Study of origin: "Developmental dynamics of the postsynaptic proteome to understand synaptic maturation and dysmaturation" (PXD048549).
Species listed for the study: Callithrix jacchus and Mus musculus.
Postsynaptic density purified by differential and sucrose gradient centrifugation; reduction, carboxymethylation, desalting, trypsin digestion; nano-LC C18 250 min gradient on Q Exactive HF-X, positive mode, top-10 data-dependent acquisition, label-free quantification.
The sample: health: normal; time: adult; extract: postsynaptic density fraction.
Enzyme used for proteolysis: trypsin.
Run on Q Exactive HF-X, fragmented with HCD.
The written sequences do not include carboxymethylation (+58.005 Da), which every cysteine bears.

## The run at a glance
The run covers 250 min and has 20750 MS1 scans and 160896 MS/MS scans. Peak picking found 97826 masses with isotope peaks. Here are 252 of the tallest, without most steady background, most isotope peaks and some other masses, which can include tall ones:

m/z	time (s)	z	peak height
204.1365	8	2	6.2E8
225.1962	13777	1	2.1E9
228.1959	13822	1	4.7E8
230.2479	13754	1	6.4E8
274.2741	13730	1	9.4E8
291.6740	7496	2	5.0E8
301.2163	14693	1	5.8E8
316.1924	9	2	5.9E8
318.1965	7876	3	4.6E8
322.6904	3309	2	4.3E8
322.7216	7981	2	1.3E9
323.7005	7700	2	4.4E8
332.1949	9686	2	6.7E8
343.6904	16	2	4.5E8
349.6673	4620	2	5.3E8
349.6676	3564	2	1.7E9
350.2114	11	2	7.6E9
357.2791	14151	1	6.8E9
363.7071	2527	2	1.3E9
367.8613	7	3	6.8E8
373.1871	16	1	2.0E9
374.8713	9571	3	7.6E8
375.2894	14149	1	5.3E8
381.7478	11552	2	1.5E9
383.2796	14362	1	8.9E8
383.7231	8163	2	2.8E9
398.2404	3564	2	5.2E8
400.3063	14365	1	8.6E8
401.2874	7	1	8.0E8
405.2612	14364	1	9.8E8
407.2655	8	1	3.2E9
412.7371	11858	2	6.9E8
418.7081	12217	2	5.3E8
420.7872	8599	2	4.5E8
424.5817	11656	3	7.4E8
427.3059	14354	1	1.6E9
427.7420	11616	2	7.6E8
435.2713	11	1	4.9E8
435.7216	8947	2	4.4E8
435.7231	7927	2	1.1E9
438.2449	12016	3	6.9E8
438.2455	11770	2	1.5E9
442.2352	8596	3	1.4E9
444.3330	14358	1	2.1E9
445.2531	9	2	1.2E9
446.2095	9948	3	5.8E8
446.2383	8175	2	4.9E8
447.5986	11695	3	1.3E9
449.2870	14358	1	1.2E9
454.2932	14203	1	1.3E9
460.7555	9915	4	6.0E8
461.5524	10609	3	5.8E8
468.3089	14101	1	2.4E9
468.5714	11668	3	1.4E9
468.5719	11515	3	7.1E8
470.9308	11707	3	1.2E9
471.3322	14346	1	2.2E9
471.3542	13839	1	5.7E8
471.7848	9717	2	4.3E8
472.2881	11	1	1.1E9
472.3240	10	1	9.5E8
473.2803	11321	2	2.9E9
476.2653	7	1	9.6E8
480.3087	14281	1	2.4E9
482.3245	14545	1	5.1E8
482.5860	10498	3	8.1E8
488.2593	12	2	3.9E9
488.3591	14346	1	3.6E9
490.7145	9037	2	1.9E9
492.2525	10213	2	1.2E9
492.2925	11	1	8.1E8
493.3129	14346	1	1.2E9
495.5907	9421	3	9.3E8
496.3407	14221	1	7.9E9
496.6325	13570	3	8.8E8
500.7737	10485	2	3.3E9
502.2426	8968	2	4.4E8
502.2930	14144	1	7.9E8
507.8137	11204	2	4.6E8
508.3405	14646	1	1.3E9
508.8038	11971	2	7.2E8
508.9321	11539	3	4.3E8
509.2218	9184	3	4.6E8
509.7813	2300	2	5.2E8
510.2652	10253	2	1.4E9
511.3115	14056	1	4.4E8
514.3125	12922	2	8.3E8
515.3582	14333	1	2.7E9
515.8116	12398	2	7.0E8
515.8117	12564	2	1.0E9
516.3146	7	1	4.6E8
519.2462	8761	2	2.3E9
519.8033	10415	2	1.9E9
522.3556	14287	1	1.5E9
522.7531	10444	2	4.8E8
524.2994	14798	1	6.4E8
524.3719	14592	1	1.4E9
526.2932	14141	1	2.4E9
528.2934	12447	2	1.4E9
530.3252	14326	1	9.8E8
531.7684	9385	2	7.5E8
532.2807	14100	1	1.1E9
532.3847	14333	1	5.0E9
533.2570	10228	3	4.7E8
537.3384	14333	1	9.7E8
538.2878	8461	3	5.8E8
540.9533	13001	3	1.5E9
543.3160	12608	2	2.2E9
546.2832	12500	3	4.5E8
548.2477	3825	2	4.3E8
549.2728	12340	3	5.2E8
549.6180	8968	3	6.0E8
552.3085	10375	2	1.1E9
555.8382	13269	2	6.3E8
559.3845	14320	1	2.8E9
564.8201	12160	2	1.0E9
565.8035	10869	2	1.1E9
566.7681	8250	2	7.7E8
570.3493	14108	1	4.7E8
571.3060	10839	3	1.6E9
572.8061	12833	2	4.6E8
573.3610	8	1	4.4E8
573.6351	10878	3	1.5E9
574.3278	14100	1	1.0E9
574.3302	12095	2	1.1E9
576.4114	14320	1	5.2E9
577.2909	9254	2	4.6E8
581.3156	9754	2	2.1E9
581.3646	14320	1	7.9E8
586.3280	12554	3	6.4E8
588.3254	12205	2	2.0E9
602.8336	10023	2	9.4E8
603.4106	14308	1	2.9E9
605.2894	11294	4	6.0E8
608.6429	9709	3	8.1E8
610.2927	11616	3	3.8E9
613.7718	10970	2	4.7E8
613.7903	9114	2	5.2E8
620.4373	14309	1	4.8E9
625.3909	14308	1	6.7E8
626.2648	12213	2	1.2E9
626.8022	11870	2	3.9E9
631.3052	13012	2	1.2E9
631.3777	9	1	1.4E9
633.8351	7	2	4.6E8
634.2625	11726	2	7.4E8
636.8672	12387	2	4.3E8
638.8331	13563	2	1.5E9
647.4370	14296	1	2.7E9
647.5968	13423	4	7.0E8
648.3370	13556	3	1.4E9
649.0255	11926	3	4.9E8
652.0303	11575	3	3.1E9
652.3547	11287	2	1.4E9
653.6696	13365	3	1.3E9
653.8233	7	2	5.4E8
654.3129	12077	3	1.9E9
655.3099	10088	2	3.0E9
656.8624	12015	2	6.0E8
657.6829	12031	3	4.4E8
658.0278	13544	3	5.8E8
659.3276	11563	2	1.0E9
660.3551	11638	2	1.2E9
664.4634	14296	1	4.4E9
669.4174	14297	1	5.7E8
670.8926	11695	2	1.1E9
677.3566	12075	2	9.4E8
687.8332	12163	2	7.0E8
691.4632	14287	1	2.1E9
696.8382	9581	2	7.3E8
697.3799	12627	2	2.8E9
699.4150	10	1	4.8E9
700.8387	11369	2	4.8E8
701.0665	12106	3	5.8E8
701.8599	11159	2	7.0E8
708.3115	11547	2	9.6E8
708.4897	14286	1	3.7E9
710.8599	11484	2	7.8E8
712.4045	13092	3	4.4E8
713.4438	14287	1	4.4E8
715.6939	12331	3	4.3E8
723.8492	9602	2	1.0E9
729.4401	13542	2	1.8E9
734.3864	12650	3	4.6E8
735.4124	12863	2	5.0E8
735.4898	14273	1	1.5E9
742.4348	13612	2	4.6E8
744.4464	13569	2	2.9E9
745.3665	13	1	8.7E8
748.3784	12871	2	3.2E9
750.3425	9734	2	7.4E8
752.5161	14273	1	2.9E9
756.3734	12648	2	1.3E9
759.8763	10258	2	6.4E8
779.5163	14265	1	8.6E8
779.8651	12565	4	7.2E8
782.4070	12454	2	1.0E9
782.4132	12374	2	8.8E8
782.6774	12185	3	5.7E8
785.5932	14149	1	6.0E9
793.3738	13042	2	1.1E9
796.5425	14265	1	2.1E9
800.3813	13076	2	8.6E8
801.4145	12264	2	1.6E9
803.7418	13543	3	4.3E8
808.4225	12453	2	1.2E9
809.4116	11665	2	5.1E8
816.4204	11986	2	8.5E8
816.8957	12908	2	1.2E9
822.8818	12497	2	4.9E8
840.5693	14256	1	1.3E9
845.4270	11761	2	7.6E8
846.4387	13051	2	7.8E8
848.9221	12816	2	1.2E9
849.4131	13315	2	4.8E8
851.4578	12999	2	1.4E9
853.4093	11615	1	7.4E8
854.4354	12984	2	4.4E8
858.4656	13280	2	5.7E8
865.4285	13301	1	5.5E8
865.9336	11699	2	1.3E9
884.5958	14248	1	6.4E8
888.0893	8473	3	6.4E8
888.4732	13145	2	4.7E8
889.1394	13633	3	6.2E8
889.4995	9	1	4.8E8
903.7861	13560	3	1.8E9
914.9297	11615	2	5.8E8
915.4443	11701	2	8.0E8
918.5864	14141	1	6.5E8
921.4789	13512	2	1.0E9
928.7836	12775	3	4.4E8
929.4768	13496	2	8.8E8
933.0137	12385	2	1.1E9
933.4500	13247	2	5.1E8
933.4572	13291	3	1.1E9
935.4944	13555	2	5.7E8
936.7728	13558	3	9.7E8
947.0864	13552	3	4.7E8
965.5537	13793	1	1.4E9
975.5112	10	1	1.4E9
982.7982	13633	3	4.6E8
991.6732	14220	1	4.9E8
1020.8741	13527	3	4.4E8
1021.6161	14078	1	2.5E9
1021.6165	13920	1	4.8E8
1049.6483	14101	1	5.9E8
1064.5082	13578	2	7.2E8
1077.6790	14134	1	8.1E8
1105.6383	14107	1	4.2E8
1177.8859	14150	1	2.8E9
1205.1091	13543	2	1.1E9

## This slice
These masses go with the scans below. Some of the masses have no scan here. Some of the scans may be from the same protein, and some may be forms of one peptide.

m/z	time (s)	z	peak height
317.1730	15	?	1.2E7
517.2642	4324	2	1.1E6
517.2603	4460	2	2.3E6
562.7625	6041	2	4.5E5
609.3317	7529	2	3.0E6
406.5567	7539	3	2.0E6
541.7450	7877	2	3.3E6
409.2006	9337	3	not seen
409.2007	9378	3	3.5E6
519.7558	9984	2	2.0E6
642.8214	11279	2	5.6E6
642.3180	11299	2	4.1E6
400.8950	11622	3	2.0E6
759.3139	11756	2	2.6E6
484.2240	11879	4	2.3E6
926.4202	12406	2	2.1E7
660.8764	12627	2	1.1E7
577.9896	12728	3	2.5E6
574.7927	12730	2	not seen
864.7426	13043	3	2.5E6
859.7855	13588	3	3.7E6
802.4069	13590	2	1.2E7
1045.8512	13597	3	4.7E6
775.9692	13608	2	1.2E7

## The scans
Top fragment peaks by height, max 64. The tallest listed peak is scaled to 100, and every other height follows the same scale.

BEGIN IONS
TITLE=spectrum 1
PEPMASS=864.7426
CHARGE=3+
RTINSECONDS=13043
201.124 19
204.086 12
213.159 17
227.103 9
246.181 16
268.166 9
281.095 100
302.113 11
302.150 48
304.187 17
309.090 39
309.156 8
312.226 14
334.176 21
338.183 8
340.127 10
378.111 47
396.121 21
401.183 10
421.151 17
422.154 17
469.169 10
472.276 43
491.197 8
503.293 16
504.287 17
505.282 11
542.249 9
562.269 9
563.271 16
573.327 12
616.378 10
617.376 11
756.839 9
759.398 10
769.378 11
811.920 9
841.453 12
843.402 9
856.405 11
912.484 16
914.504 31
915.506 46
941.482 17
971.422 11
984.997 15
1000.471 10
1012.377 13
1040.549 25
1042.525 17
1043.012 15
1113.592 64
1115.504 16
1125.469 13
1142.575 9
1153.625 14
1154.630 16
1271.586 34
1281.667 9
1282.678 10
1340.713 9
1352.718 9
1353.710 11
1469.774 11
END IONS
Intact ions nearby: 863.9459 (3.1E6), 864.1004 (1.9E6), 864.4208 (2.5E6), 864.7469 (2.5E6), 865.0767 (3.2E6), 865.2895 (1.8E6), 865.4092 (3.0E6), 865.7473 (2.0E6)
Marked peaks: a2 281.095; y9 1113.592; b3-H2O 378.111; y4 472.276; b2 309.090; b3 396.121; y16^2+ 941.482; y18^2+ 1042.525; y2 246.181; y17^2+ 984.997; y5 573.327; y12 1469.774; y6 759.398; int PDSLE 542.249; y20^2+ 1142.575; y11 1340.713; b4-H2O 491.197
Leading candidate: CFSIDSPDSLENIPEKWTPEVK (0.99)

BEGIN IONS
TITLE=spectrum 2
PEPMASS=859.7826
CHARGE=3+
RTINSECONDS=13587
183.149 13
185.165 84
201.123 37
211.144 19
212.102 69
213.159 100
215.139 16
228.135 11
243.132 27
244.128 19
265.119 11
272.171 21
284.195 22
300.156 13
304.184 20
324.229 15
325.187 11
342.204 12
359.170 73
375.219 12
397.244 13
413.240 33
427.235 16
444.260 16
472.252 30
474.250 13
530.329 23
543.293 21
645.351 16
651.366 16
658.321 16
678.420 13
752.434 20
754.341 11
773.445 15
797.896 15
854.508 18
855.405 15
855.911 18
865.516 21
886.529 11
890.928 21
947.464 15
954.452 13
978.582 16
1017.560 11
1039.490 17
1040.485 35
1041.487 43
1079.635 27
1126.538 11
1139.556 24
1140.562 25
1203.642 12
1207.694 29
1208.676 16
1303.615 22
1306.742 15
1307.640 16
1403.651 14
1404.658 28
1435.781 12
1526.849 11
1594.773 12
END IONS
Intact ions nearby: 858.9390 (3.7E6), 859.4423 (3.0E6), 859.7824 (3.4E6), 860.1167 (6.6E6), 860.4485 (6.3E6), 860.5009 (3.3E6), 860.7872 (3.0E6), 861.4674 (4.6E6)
Marked peaks: b2 213.159; a2 185.165; int PNF 359.170; int LPNF 472.252; y4 530.329; y16^2+ 890.928; y15^2+ isotope 855.911; y5 645.351; y14^2+ 797.896; y15^2+ 855.405; int ILP 324.229; y17^2+ 947.464; y6 773.445; int LAN[Deamidated] 300.156; y14 1594.773; int LPN 325.187; y7 886.529; y20^2+ 1126.538
Leading candidate: VILPNFLAN[Deamidated]GGDGFQM[Oxidation]IKDELLR (0.90)

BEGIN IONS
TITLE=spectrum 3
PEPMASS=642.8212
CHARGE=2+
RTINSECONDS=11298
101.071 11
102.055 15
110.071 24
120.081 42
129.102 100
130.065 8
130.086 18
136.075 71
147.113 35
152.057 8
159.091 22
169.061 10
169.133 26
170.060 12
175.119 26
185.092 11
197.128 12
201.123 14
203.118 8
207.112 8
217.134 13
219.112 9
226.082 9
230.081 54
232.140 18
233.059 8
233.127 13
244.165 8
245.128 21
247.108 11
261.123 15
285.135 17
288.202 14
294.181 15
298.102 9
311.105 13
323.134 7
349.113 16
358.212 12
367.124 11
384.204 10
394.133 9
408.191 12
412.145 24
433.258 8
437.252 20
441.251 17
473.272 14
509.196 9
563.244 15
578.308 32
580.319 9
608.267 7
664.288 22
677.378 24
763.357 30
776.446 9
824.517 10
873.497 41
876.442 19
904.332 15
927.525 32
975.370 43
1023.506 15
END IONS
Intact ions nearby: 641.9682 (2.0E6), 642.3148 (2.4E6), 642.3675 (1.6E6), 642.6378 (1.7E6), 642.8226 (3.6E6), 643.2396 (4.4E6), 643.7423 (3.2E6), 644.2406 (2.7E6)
Marked peaks: imm. Y 136.075; imm. F 120.081; y7 763.357; y1 175.119; y6 664.288; y8 876.442; y2 232.140; y9 1023.506; b2 261.123; y5 563.244; imm. E 102.055; a2 233.127; b3 408.191; int PFI 358.212
Leading candidate: YPFIVTSEDGR at M+1 (0.99)

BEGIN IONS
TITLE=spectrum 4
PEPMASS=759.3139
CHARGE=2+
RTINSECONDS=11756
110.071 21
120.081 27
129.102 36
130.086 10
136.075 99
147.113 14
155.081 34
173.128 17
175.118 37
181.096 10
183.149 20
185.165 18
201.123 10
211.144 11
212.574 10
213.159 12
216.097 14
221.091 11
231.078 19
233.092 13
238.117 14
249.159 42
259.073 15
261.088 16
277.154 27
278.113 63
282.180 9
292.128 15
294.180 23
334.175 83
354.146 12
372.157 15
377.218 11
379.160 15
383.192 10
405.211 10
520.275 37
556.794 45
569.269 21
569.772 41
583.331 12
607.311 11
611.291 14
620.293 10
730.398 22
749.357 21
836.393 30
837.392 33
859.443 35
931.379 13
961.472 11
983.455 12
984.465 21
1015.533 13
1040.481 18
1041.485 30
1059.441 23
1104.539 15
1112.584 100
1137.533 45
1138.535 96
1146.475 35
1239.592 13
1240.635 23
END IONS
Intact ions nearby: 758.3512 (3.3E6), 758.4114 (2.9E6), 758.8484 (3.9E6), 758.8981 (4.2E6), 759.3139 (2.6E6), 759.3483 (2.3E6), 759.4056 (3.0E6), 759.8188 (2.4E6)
Marked peaks: imm. Y 136.075; y4 520.275; y1-H2O 129.102; y10 1146.475; imm. F 120.081; y2-NH3 277.154; y2 294.180; y9 1059.441; a2 231.078; b2 259.073; b3 372.157; int SGA 216.097; y1 147.113; y7 931.379; b3-H2O 354.146; y5 607.311; y1-NH3 130.086; y3-H2O 405.211
Leading candidate: CPLSGACYSPEFK (0.90)

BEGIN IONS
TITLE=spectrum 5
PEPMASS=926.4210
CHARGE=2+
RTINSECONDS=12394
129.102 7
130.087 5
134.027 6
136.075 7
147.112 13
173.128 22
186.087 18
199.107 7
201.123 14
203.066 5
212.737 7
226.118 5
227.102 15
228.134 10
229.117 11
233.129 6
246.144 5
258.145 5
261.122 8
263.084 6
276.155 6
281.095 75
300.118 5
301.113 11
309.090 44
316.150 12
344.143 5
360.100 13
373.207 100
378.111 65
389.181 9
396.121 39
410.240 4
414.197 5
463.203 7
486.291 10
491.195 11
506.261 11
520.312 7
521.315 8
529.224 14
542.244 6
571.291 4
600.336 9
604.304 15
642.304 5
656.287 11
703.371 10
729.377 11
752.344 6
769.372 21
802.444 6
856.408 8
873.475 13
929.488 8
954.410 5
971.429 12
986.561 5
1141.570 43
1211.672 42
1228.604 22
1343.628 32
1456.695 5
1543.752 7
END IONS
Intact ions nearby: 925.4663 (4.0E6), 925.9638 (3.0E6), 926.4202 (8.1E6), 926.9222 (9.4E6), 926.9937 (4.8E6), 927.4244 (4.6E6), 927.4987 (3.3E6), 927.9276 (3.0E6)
Relative to scan 1, the neutral mass is about 740.38 Da lighter. Recurring here: that scan's b2 and b3. Moved by the same mass, divided by the ion's charge: that scan's y9 to 373.207 (y3 here), y11 to 600.336 (y5 here), y16^2+ to 571.291 (y10^2+ here).
Marked peaks: y3 373.207; a2 281.095; b3-H2O 378.111; b2 309.090; y10 1141.570; b3 396.121; y12 1343.628; y11 1228.604; int SI-CO 173.128; int PE 227.102; int SI 201.123; y1 147.112; int SID 316.150; int PDSLEN 656.287; int ID 229.117; y6 729.377; b4-H2O 491.195; int NI 228.134; y4 486.291; y5 600.336; y8 929.488; y1-H2O 129.102; int PE-CO 199.107; y14 1543.752; int PDSLE 542.244; a1 134.027; y2 276.155; int DSP 300.118; y1-NH3 130.087; y2-H2O 258.145; int DS 203.066; y10^2+ 571.291
Leading candidate: CFSIDSPDSLENIPEK (0.99)

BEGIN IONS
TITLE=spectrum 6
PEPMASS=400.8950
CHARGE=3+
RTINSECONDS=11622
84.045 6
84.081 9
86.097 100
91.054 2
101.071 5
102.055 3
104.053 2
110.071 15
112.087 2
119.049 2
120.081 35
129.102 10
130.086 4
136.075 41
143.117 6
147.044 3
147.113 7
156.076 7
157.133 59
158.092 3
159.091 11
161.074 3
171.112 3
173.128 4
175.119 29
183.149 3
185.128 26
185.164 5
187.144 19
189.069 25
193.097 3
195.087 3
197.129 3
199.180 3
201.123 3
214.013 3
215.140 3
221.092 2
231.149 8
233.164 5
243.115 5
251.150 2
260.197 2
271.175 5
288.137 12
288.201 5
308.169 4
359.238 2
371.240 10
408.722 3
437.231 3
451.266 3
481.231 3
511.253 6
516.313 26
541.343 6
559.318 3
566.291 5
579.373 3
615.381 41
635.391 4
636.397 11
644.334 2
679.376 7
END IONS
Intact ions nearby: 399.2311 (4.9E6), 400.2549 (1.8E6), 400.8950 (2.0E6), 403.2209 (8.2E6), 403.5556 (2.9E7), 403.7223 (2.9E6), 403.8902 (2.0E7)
Marked peaks: imm. L/I 86.097; imm. Y 136.075; y1 175.119; a2 187.144; imm. H 110.071; y5 679.376; y2 288.201; y2-NH3 271.175; y4 566.291; b6 635.391; int LGH 308.169; y6^2+ 408.722; b2 215.140; y3 451.266; y1-NH3 158.092; b2-H2O 197.129; y7^2+ 437.231; imm. R-NH3 112.087
Leading candidate: TLLGHLDYIR (0.98)

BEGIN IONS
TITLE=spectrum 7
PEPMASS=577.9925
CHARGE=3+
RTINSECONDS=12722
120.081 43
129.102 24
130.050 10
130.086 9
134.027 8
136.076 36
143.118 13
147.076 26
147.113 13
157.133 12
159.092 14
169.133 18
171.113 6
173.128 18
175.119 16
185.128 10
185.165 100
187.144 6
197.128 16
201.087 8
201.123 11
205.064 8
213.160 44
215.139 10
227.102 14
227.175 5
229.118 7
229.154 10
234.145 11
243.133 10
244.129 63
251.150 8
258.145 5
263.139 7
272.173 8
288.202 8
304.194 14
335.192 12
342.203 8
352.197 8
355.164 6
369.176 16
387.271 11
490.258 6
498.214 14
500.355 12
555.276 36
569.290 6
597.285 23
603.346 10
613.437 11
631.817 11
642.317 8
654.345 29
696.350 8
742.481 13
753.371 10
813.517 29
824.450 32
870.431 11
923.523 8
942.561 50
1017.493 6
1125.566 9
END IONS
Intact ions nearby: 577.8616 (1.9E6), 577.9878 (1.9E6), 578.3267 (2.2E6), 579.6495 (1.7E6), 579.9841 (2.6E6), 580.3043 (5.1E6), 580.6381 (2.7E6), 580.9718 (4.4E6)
Marked peaks: a2 185.165; b2 213.160; y5 555.276; imm. Y 136.076; y8 824.450; y6 654.345; y1-H2O 129.102; int PVGDEV 597.285; int PVGD 369.176; y3-H2O^2+ 159.092; y1 147.113; y3 335.192; y2 234.145; y1-NH3 130.086; y9 923.523
Leading candidate: VIPVGDEVVGIVGYTSK (0.90)
Probable co-eluting peptide: VLEAELLVLR (2+, m/z 577.86): y1 175.119; y2 288.202; b3 342.203; y3 387.271; y4 500.355; y5 613.437; y6 742.481; y7 813.517; y8 942.561

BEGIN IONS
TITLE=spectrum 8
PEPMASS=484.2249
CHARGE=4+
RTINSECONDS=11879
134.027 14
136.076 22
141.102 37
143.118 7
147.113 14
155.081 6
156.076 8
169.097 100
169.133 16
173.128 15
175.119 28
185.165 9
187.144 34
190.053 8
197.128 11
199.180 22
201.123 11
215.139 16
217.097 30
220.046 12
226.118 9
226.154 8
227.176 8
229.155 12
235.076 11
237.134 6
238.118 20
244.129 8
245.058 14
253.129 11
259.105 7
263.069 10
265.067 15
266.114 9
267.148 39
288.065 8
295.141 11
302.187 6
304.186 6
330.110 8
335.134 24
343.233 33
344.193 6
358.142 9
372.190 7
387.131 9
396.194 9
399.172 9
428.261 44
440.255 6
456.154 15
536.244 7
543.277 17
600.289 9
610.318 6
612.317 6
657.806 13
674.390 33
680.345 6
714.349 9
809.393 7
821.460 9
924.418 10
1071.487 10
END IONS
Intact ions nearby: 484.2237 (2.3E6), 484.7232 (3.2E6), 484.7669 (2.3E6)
Marked peaks: y4 428.261; y1 175.119; a2 265.067; y11^2+ 657.806; y8 924.418; y9 1071.487; y12^2+ 714.349; y7-H2O^2+ 396.194; y10^2+ 600.289; y7 809.393; y9^2+ 536.244; y6 680.345
Leading candidate: MCTLIDKFDEHDGPVR (0.99)

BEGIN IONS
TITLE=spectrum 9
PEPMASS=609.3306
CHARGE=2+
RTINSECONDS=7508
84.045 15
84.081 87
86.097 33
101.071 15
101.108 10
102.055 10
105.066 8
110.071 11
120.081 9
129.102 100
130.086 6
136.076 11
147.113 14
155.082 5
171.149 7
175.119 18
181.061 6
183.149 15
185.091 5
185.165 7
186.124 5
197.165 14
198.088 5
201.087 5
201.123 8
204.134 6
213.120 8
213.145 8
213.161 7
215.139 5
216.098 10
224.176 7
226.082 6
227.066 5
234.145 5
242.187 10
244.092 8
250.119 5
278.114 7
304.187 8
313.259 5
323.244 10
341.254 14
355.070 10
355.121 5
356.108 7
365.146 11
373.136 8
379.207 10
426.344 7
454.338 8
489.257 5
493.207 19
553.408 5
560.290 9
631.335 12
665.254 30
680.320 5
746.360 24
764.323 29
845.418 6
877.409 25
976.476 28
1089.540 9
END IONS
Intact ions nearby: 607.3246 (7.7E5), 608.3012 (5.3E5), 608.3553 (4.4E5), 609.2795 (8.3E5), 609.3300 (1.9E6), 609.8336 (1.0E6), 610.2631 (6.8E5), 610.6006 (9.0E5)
Marked peaks: y1-H2O 129.102; imm. K-NH3 84.081; imm. L/I 86.097; y7 665.254; y8 764.323; y10 976.476; y9 877.409; y5 493.207; y1 147.113; b3 341.254; y3 365.146; a1 101.108; b2 242.187; b3-H2O 323.244; int DGA 244.092; b4 454.338; b2-H2O 224.176; a4 426.344; y2 204.134; y1-NH3 130.086; a3 313.259; b5 553.408; y2-H2O 186.124
Leading candidate: KLVIVGDGACGK (0.99)

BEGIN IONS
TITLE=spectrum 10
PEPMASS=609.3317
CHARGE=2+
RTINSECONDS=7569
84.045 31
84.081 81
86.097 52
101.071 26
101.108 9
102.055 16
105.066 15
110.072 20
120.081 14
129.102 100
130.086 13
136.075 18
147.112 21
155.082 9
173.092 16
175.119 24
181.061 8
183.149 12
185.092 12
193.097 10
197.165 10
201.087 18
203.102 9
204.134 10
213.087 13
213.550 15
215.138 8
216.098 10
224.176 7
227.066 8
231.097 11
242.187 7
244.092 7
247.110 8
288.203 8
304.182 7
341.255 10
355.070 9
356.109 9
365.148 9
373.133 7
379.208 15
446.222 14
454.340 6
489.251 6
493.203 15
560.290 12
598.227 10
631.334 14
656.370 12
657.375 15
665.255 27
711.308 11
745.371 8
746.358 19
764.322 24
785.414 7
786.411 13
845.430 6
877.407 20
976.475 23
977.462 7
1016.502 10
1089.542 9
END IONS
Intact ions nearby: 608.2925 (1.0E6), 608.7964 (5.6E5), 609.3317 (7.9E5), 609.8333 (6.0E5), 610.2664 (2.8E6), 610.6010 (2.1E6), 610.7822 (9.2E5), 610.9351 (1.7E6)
The same precursor as scan 9. The peaks in common include that scan's y1, y2, y3, y5, y7, y8, y9 and y10.
Marked peaks: y1-H2O 129.102; imm. K-NH3 84.081; imm. L/I 86.097; y7 665.255; y8 764.322; y10 976.475; y1 147.112; y9 877.407; y5 493.203; y1-NH3 130.086; y2 204.134; b3 341.255; a1 101.108; y3 365.148; int DGA 244.092; b2 242.187; b2-H2O 224.176; b4 454.340
Leading candidate: KLVIVGDGACGK (0.99)

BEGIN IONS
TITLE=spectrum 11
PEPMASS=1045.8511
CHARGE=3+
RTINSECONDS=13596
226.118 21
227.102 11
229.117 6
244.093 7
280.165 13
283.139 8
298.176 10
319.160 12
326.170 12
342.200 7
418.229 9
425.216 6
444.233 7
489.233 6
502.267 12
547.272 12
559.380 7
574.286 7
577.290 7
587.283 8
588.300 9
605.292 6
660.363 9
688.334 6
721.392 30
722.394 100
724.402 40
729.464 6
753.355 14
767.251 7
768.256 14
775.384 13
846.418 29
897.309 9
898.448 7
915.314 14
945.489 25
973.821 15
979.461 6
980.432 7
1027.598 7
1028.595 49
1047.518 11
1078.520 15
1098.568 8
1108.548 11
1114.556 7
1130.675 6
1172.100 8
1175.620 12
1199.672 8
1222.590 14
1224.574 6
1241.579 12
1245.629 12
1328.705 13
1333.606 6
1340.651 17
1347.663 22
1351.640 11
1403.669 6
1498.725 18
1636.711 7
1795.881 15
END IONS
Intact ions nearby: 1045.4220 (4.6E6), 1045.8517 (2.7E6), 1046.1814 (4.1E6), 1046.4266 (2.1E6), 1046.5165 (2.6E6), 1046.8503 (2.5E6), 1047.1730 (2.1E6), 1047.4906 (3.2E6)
Marked peaks: y8 846.418; y9 945.489; y13 1498.725; b11 1340.651; b9 1078.520; y16 1795.881; y11 1222.590; b6 753.355; int VPT-H2O 280.165; y7 775.384; int PEV 326.170; y5 547.272; b10 1241.579; y3 319.160; y10 1108.548; y12 1351.640; int VPT 298.176; int PEVYV 588.300; y4 418.229; y6 660.363; y16^2+ 898.448; int IEV 342.200; int PTVFE 574.286; int PEVY 489.233; b8 979.461; int PTVFEN 688.334; b10-NH3 1224.574
Leading candidate: FSKDQFPEVYVPTVFENYVADIEVDGK (0.99)

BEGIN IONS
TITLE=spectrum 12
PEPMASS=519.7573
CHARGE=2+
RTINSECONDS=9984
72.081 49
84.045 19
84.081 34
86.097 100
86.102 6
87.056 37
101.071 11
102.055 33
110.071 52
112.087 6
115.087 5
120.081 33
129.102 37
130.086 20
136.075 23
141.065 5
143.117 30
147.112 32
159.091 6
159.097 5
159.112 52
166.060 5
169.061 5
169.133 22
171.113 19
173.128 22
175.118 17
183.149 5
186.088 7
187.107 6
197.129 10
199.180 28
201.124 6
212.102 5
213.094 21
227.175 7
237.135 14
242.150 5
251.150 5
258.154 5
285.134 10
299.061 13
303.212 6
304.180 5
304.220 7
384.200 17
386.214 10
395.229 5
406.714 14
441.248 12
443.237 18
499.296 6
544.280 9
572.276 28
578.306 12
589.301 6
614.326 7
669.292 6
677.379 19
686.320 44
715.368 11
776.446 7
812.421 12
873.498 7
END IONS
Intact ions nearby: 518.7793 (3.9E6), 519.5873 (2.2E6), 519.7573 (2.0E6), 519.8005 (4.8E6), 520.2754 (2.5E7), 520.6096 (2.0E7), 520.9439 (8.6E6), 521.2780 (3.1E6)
Marked peaks: imm. L/I 86.097; imm. V 72.081; imm. N 87.056; imm. F 120.081; a2 173.128; y5 677.379; imm. Q-NH3 84.045; y1 175.118; imm. Q 101.071; imm. R-NH3 112.087; b2 201.124
Leading candidate: TVCFQNLR (0.85); alternatively another sequence or form (0.15)

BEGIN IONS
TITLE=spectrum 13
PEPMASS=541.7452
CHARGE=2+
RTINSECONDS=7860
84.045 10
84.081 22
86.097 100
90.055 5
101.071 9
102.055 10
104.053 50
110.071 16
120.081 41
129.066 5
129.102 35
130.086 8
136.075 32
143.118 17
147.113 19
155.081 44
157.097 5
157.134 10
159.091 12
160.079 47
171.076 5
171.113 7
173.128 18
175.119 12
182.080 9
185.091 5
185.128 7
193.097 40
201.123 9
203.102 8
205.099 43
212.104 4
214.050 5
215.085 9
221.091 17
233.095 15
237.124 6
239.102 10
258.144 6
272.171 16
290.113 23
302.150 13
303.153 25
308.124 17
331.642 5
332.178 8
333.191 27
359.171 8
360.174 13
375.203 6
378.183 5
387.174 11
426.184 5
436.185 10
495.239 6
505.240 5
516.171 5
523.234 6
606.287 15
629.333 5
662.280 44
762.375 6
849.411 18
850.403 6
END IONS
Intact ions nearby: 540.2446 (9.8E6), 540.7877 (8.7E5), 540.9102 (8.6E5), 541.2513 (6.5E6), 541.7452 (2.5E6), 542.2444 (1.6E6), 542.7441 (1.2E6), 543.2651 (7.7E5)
Marked peaks: imm. L/I 86.097; y5 662.280; a2 193.097; y1-H2O 129.102; imm. Y 136.075; b3-H2O 290.113; imm. K-NH3 84.081; y1 147.113; b3 308.124; b2 221.091; y3 436.185; imm. E 102.055; imm. E-H2O 84.045; imm. Q 101.071; y1-NH3 130.086; y2-NH3 258.144; int PECQ 516.171; y5^2+ 331.642
Leading candidate: GYSIPECQK (0.98)

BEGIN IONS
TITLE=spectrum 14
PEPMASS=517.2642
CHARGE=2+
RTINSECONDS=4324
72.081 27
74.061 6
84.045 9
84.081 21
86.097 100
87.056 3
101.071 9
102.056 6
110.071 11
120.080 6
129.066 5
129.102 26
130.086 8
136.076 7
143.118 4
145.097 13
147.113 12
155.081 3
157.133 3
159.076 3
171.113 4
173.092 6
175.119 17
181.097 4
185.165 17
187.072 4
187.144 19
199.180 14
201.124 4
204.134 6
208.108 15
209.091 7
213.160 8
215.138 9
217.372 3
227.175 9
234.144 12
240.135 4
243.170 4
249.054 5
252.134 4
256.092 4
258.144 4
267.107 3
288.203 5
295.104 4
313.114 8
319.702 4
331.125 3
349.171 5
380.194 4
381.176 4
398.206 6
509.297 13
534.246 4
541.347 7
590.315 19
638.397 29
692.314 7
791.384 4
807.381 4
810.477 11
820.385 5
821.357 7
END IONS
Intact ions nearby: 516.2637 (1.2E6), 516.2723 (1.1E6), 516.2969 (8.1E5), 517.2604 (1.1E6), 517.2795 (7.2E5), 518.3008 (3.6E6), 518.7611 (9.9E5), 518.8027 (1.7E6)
Marked peaks: imm. L/I 86.097; y1-H2O 129.102; imm. K-NH3 84.081; y6 590.315; y2 234.144; y1 147.113; imm. E-H2O 84.045; b4-H2O 313.114; y1-NH3 130.086; a1 102.056; y3 349.171; y5-H2O^2+ 258.144; b3-H2O 256.092; b2 187.072; b4 331.125; a2 159.076
Leading candidate: EGSGIGAIDSK (0.99)

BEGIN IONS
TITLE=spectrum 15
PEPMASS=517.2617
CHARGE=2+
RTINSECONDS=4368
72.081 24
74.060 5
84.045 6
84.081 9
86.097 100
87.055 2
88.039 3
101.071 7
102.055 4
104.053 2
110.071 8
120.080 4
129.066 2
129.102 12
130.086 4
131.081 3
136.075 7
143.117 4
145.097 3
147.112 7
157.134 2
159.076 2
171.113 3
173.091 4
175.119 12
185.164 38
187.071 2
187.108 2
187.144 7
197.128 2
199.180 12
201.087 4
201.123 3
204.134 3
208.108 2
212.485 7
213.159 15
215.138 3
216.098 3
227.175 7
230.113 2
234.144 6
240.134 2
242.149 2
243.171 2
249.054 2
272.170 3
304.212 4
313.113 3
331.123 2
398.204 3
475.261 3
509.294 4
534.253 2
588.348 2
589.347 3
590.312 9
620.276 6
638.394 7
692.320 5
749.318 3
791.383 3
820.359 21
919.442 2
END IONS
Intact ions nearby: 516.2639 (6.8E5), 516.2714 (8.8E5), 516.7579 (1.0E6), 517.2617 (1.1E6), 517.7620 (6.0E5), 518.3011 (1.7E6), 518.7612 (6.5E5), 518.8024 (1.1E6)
Same precursor as scan 14. Shared peaks include that scan's b2, b4, y1, y2 and y6.
Marked peaks: imm. L/I 86.097; y1-H2O 129.102; imm. K-NH3 84.081; y6 590.312; y1 147.112; imm. E-H2O 84.045; y2 234.144; a1 102.055; y1-NH3 130.086; b4-H2O 313.113; imm. D 88.039; a2 159.076; b2 187.071; b4 331.123; int IGA 242.149
Leading candidate: EGSGIGAIDSK (0.99)

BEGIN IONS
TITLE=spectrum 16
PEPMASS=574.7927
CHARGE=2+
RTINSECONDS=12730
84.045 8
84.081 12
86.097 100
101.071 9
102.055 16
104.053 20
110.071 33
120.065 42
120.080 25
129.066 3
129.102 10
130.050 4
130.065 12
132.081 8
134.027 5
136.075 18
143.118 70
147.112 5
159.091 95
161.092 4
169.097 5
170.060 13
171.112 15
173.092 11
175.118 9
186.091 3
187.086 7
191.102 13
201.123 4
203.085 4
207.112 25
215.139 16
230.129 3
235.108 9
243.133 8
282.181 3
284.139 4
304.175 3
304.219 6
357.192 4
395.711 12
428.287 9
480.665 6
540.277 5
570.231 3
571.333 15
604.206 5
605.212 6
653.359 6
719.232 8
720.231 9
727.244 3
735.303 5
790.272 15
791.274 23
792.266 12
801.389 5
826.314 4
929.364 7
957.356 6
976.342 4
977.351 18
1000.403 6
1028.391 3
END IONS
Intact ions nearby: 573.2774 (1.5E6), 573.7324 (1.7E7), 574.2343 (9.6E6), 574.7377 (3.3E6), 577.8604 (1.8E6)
Marked peaks: imm. L/I 86.097; imm. W 159.091; a2 207.112; imm. F 120.080; y4 571.333; b2 235.108; y1 175.118; y6 801.389
Leading candidate: SFLDDPIWR (0.95)

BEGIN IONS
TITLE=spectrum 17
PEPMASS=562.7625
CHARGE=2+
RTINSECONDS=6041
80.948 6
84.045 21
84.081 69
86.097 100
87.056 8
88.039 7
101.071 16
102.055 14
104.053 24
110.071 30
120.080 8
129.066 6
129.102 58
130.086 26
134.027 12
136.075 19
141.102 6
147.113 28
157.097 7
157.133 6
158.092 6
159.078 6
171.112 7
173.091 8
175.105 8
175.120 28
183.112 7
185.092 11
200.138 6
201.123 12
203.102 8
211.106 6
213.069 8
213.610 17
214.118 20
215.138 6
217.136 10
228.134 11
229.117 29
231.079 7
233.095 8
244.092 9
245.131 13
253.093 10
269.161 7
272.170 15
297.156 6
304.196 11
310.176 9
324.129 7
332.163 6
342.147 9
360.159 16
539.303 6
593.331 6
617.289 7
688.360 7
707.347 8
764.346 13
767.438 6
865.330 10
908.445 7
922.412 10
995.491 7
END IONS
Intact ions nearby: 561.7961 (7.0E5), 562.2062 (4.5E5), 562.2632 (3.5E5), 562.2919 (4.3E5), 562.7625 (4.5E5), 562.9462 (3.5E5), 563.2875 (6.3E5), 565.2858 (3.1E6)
Marked peaks: y1 175.120; imm. M 104.053; y7 764.346; b2-H2O 185.092; y9 922.412; b2 203.102; a2 175.105; y1-NH3 158.092
Leading candidate: TTSAGTGGMWR (0.50); alternatively another sequence or form (0.50)

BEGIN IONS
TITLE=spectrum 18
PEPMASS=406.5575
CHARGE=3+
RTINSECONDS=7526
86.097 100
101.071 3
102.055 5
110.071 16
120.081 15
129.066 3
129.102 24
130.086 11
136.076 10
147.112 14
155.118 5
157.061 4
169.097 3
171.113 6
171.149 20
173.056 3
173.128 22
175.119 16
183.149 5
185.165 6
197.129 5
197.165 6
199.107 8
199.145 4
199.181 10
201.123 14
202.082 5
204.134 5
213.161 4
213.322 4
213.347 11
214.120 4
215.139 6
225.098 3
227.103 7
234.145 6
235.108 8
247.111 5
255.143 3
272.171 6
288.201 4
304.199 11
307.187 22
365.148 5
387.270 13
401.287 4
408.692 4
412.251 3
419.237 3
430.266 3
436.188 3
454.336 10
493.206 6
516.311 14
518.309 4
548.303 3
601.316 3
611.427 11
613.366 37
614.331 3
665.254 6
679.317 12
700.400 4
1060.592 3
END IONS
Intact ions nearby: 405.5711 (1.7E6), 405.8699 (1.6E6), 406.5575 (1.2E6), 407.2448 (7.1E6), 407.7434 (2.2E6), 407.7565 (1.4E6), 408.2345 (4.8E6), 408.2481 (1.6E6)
Same neutral mass as scan 10, in a different charge state. The peaks in common include that scan's b4, y1, y2, y3, y5 and y7.
Marked peaks: imm. L/I 86.097; y1-H2O 129.102; y1 147.112; y1-NH3 130.086; b4 454.336; y5 493.206; y7 665.254; y2 204.134; y3 365.148; y4 436.188
Leading candidate: KLVIVGDGACGK (0.99)

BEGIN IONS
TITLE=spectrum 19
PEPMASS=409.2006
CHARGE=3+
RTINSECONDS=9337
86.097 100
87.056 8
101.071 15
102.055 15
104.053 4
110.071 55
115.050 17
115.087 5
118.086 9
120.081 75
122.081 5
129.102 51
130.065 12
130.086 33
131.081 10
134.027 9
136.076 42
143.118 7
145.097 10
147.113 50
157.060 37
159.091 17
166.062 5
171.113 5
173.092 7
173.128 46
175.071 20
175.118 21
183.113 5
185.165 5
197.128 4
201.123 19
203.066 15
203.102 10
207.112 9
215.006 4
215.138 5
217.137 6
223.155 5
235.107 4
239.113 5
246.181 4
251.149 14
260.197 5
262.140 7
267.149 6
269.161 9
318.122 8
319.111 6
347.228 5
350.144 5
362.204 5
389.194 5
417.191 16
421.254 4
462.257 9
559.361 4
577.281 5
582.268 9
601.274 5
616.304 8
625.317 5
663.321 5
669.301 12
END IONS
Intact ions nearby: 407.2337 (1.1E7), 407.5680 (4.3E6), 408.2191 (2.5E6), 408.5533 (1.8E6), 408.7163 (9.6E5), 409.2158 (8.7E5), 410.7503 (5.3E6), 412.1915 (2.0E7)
Marked peaks: imm. L/I 86.097; y1-H2O 129.102; y1 147.113; imm. Y 136.076; y1-NH3 130.086; b3 417.191; a1 134.027; y4 462.257; b2 318.122; y3 347.228; y2 260.197; a3 389.194; b5 601.274; y5 625.317
Leading candidate: CRVPSYDSLK (0.99)

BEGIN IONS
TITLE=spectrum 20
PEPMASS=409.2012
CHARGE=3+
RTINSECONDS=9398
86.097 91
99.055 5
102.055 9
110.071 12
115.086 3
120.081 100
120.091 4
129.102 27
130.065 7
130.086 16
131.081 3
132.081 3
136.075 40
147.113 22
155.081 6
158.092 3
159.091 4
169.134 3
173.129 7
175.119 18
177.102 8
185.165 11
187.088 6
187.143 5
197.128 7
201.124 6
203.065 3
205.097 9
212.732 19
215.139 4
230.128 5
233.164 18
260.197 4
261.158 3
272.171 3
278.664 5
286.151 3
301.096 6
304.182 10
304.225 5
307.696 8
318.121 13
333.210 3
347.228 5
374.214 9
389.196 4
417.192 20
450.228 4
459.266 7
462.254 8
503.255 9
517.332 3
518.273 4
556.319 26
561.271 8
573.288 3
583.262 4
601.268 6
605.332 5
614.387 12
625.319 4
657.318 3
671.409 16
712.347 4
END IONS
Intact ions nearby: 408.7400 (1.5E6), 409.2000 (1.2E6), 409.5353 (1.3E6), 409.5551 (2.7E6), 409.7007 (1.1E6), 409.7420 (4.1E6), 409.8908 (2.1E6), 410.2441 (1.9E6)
Same precursor as scan 19. Shared peaks include scan 19's b2, b3, b5, y1, y2, y3, y4 and y5.
Marked peaks: imm. L/I 86.097; imm. Y 136.075; y1-H2O 129.102; y1 147.113; b3 417.192; y1-NH3 130.086; b2 318.121; y4 462.254; b2-NH3 301.096; b5 601.268; y3 347.228; y6 712.347; a3 389.196; y5 625.319; b5-H2O 583.262; y2 260.197
Leading candidate: CRVPSYDSLK (0.99)

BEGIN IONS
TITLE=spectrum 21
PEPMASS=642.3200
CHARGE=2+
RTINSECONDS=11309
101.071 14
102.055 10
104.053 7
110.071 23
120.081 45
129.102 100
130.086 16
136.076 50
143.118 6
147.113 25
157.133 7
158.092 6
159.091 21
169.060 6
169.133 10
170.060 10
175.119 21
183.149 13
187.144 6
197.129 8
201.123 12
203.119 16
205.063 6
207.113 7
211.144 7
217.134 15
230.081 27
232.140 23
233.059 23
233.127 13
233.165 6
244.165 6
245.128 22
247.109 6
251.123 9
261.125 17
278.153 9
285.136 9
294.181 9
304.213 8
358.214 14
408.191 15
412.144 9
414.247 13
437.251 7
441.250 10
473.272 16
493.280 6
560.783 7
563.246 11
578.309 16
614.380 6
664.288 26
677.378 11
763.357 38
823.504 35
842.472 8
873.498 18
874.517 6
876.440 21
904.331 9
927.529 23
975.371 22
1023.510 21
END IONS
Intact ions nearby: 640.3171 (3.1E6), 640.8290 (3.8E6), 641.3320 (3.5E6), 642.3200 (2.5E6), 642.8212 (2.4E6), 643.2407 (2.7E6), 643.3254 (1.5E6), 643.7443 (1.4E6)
Marked peaks: imm. Y 136.076; imm. F 120.081; y7 763.357; y6 664.288; y2 232.140; y9 1023.510; y8 876.440; y1 175.119; b2 261.125; b3 408.191; int PFI 358.214; a2 233.127; y5 563.246; imm. E 102.055; y10^2+ 560.783; y1-NH3 158.092
Leading candidate: YPFIVTSEDGR (0.99)

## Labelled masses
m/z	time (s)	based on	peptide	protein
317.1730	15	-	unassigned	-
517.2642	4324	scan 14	EGSGIGAIDSK	Citrate synthase (F7F4A4)
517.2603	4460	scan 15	EGSGIGAIDSK	Citrate synthase (F7F4A4)
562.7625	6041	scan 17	TTSAGTGGMWR (only a guess)	Sec61b, if the peptide is right
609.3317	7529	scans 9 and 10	KLVIVGDGACGK	Rhoa (or a close relative)
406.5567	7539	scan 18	KLVIVGDGACGK	Rhoa (or a close relative)
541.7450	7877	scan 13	GYSIPECQK	Citrate synthase (F7F4A4)
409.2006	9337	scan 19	CRVPSYDSLK	NT5E
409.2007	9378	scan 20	CRVPSYDSLK	NT5E
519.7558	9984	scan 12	TVCFQNLR	CYFIP1
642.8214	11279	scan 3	YPFIVTSEDGR at M+1	NT5E
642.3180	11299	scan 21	YPFIVTSEDGR	NT5E
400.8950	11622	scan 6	TLLGHLDYIR	Copa
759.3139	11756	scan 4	CPLSGACYSPEFK	Copa
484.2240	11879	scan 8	MCTLIDKFDEHDGPVR	Copa
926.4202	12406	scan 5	CFSIDSPDSLENIPEK	Rhoa (or a close relative)
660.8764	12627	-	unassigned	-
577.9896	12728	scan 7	VIPVGDEVVGIVGYTSK	NT5E
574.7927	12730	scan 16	SFLDDPIWR	CYFIP1
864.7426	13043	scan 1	CFSIDSPDSLENIPEKWTPEVK	Rhoa (or a close relative)
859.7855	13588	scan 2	VILPNFLAN[Deamidated]GGDGFQM[Oxidation]IKDELLR	NT5E
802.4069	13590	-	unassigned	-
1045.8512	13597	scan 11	FSKDQFPEVYVPTVFENYVADIEVDGK	Rhoa
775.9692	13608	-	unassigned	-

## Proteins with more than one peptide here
- Scans 1, 5, 9, 10, 11 and 18: 4 peptides of Transforming protein RhoA (Rhoa, Q9QUI0, Mus musculus). These scans cover residues 7-18, 25-51 and 83-104 of its 193 residues. 3 of the peptides could also come from a close relative.
- Scans 2, 3, 7, 19, 20 and 21: 4 peptides of 5'-nucleotidase (NT5E, U3CHA0). These scans cover residues 163-179, 263-273, 479-488 and 495-517 of its 574 residues.
- Scans 4, 6 and 8: 3 peptides of Coatomer subunit alpha (Copa, Q8CIE6, Mus musculus). These scans cover residues 40-55, 88-97 and 1185-1197 of its 1224 residues.
- Scans 12 and 16: 2 peptides of Cytoplasmic FMR1-interacting protein (CYFIP1, F7HHC7). These scans cover residues 991-998 and 1102-1110 of its 1253 residues.
- Scans 13, 14 and 15: 2 peptides of Citrate synthase (CS, F7F4A4). These scans cover residues 98-106 and 226-236 of its 469 residues.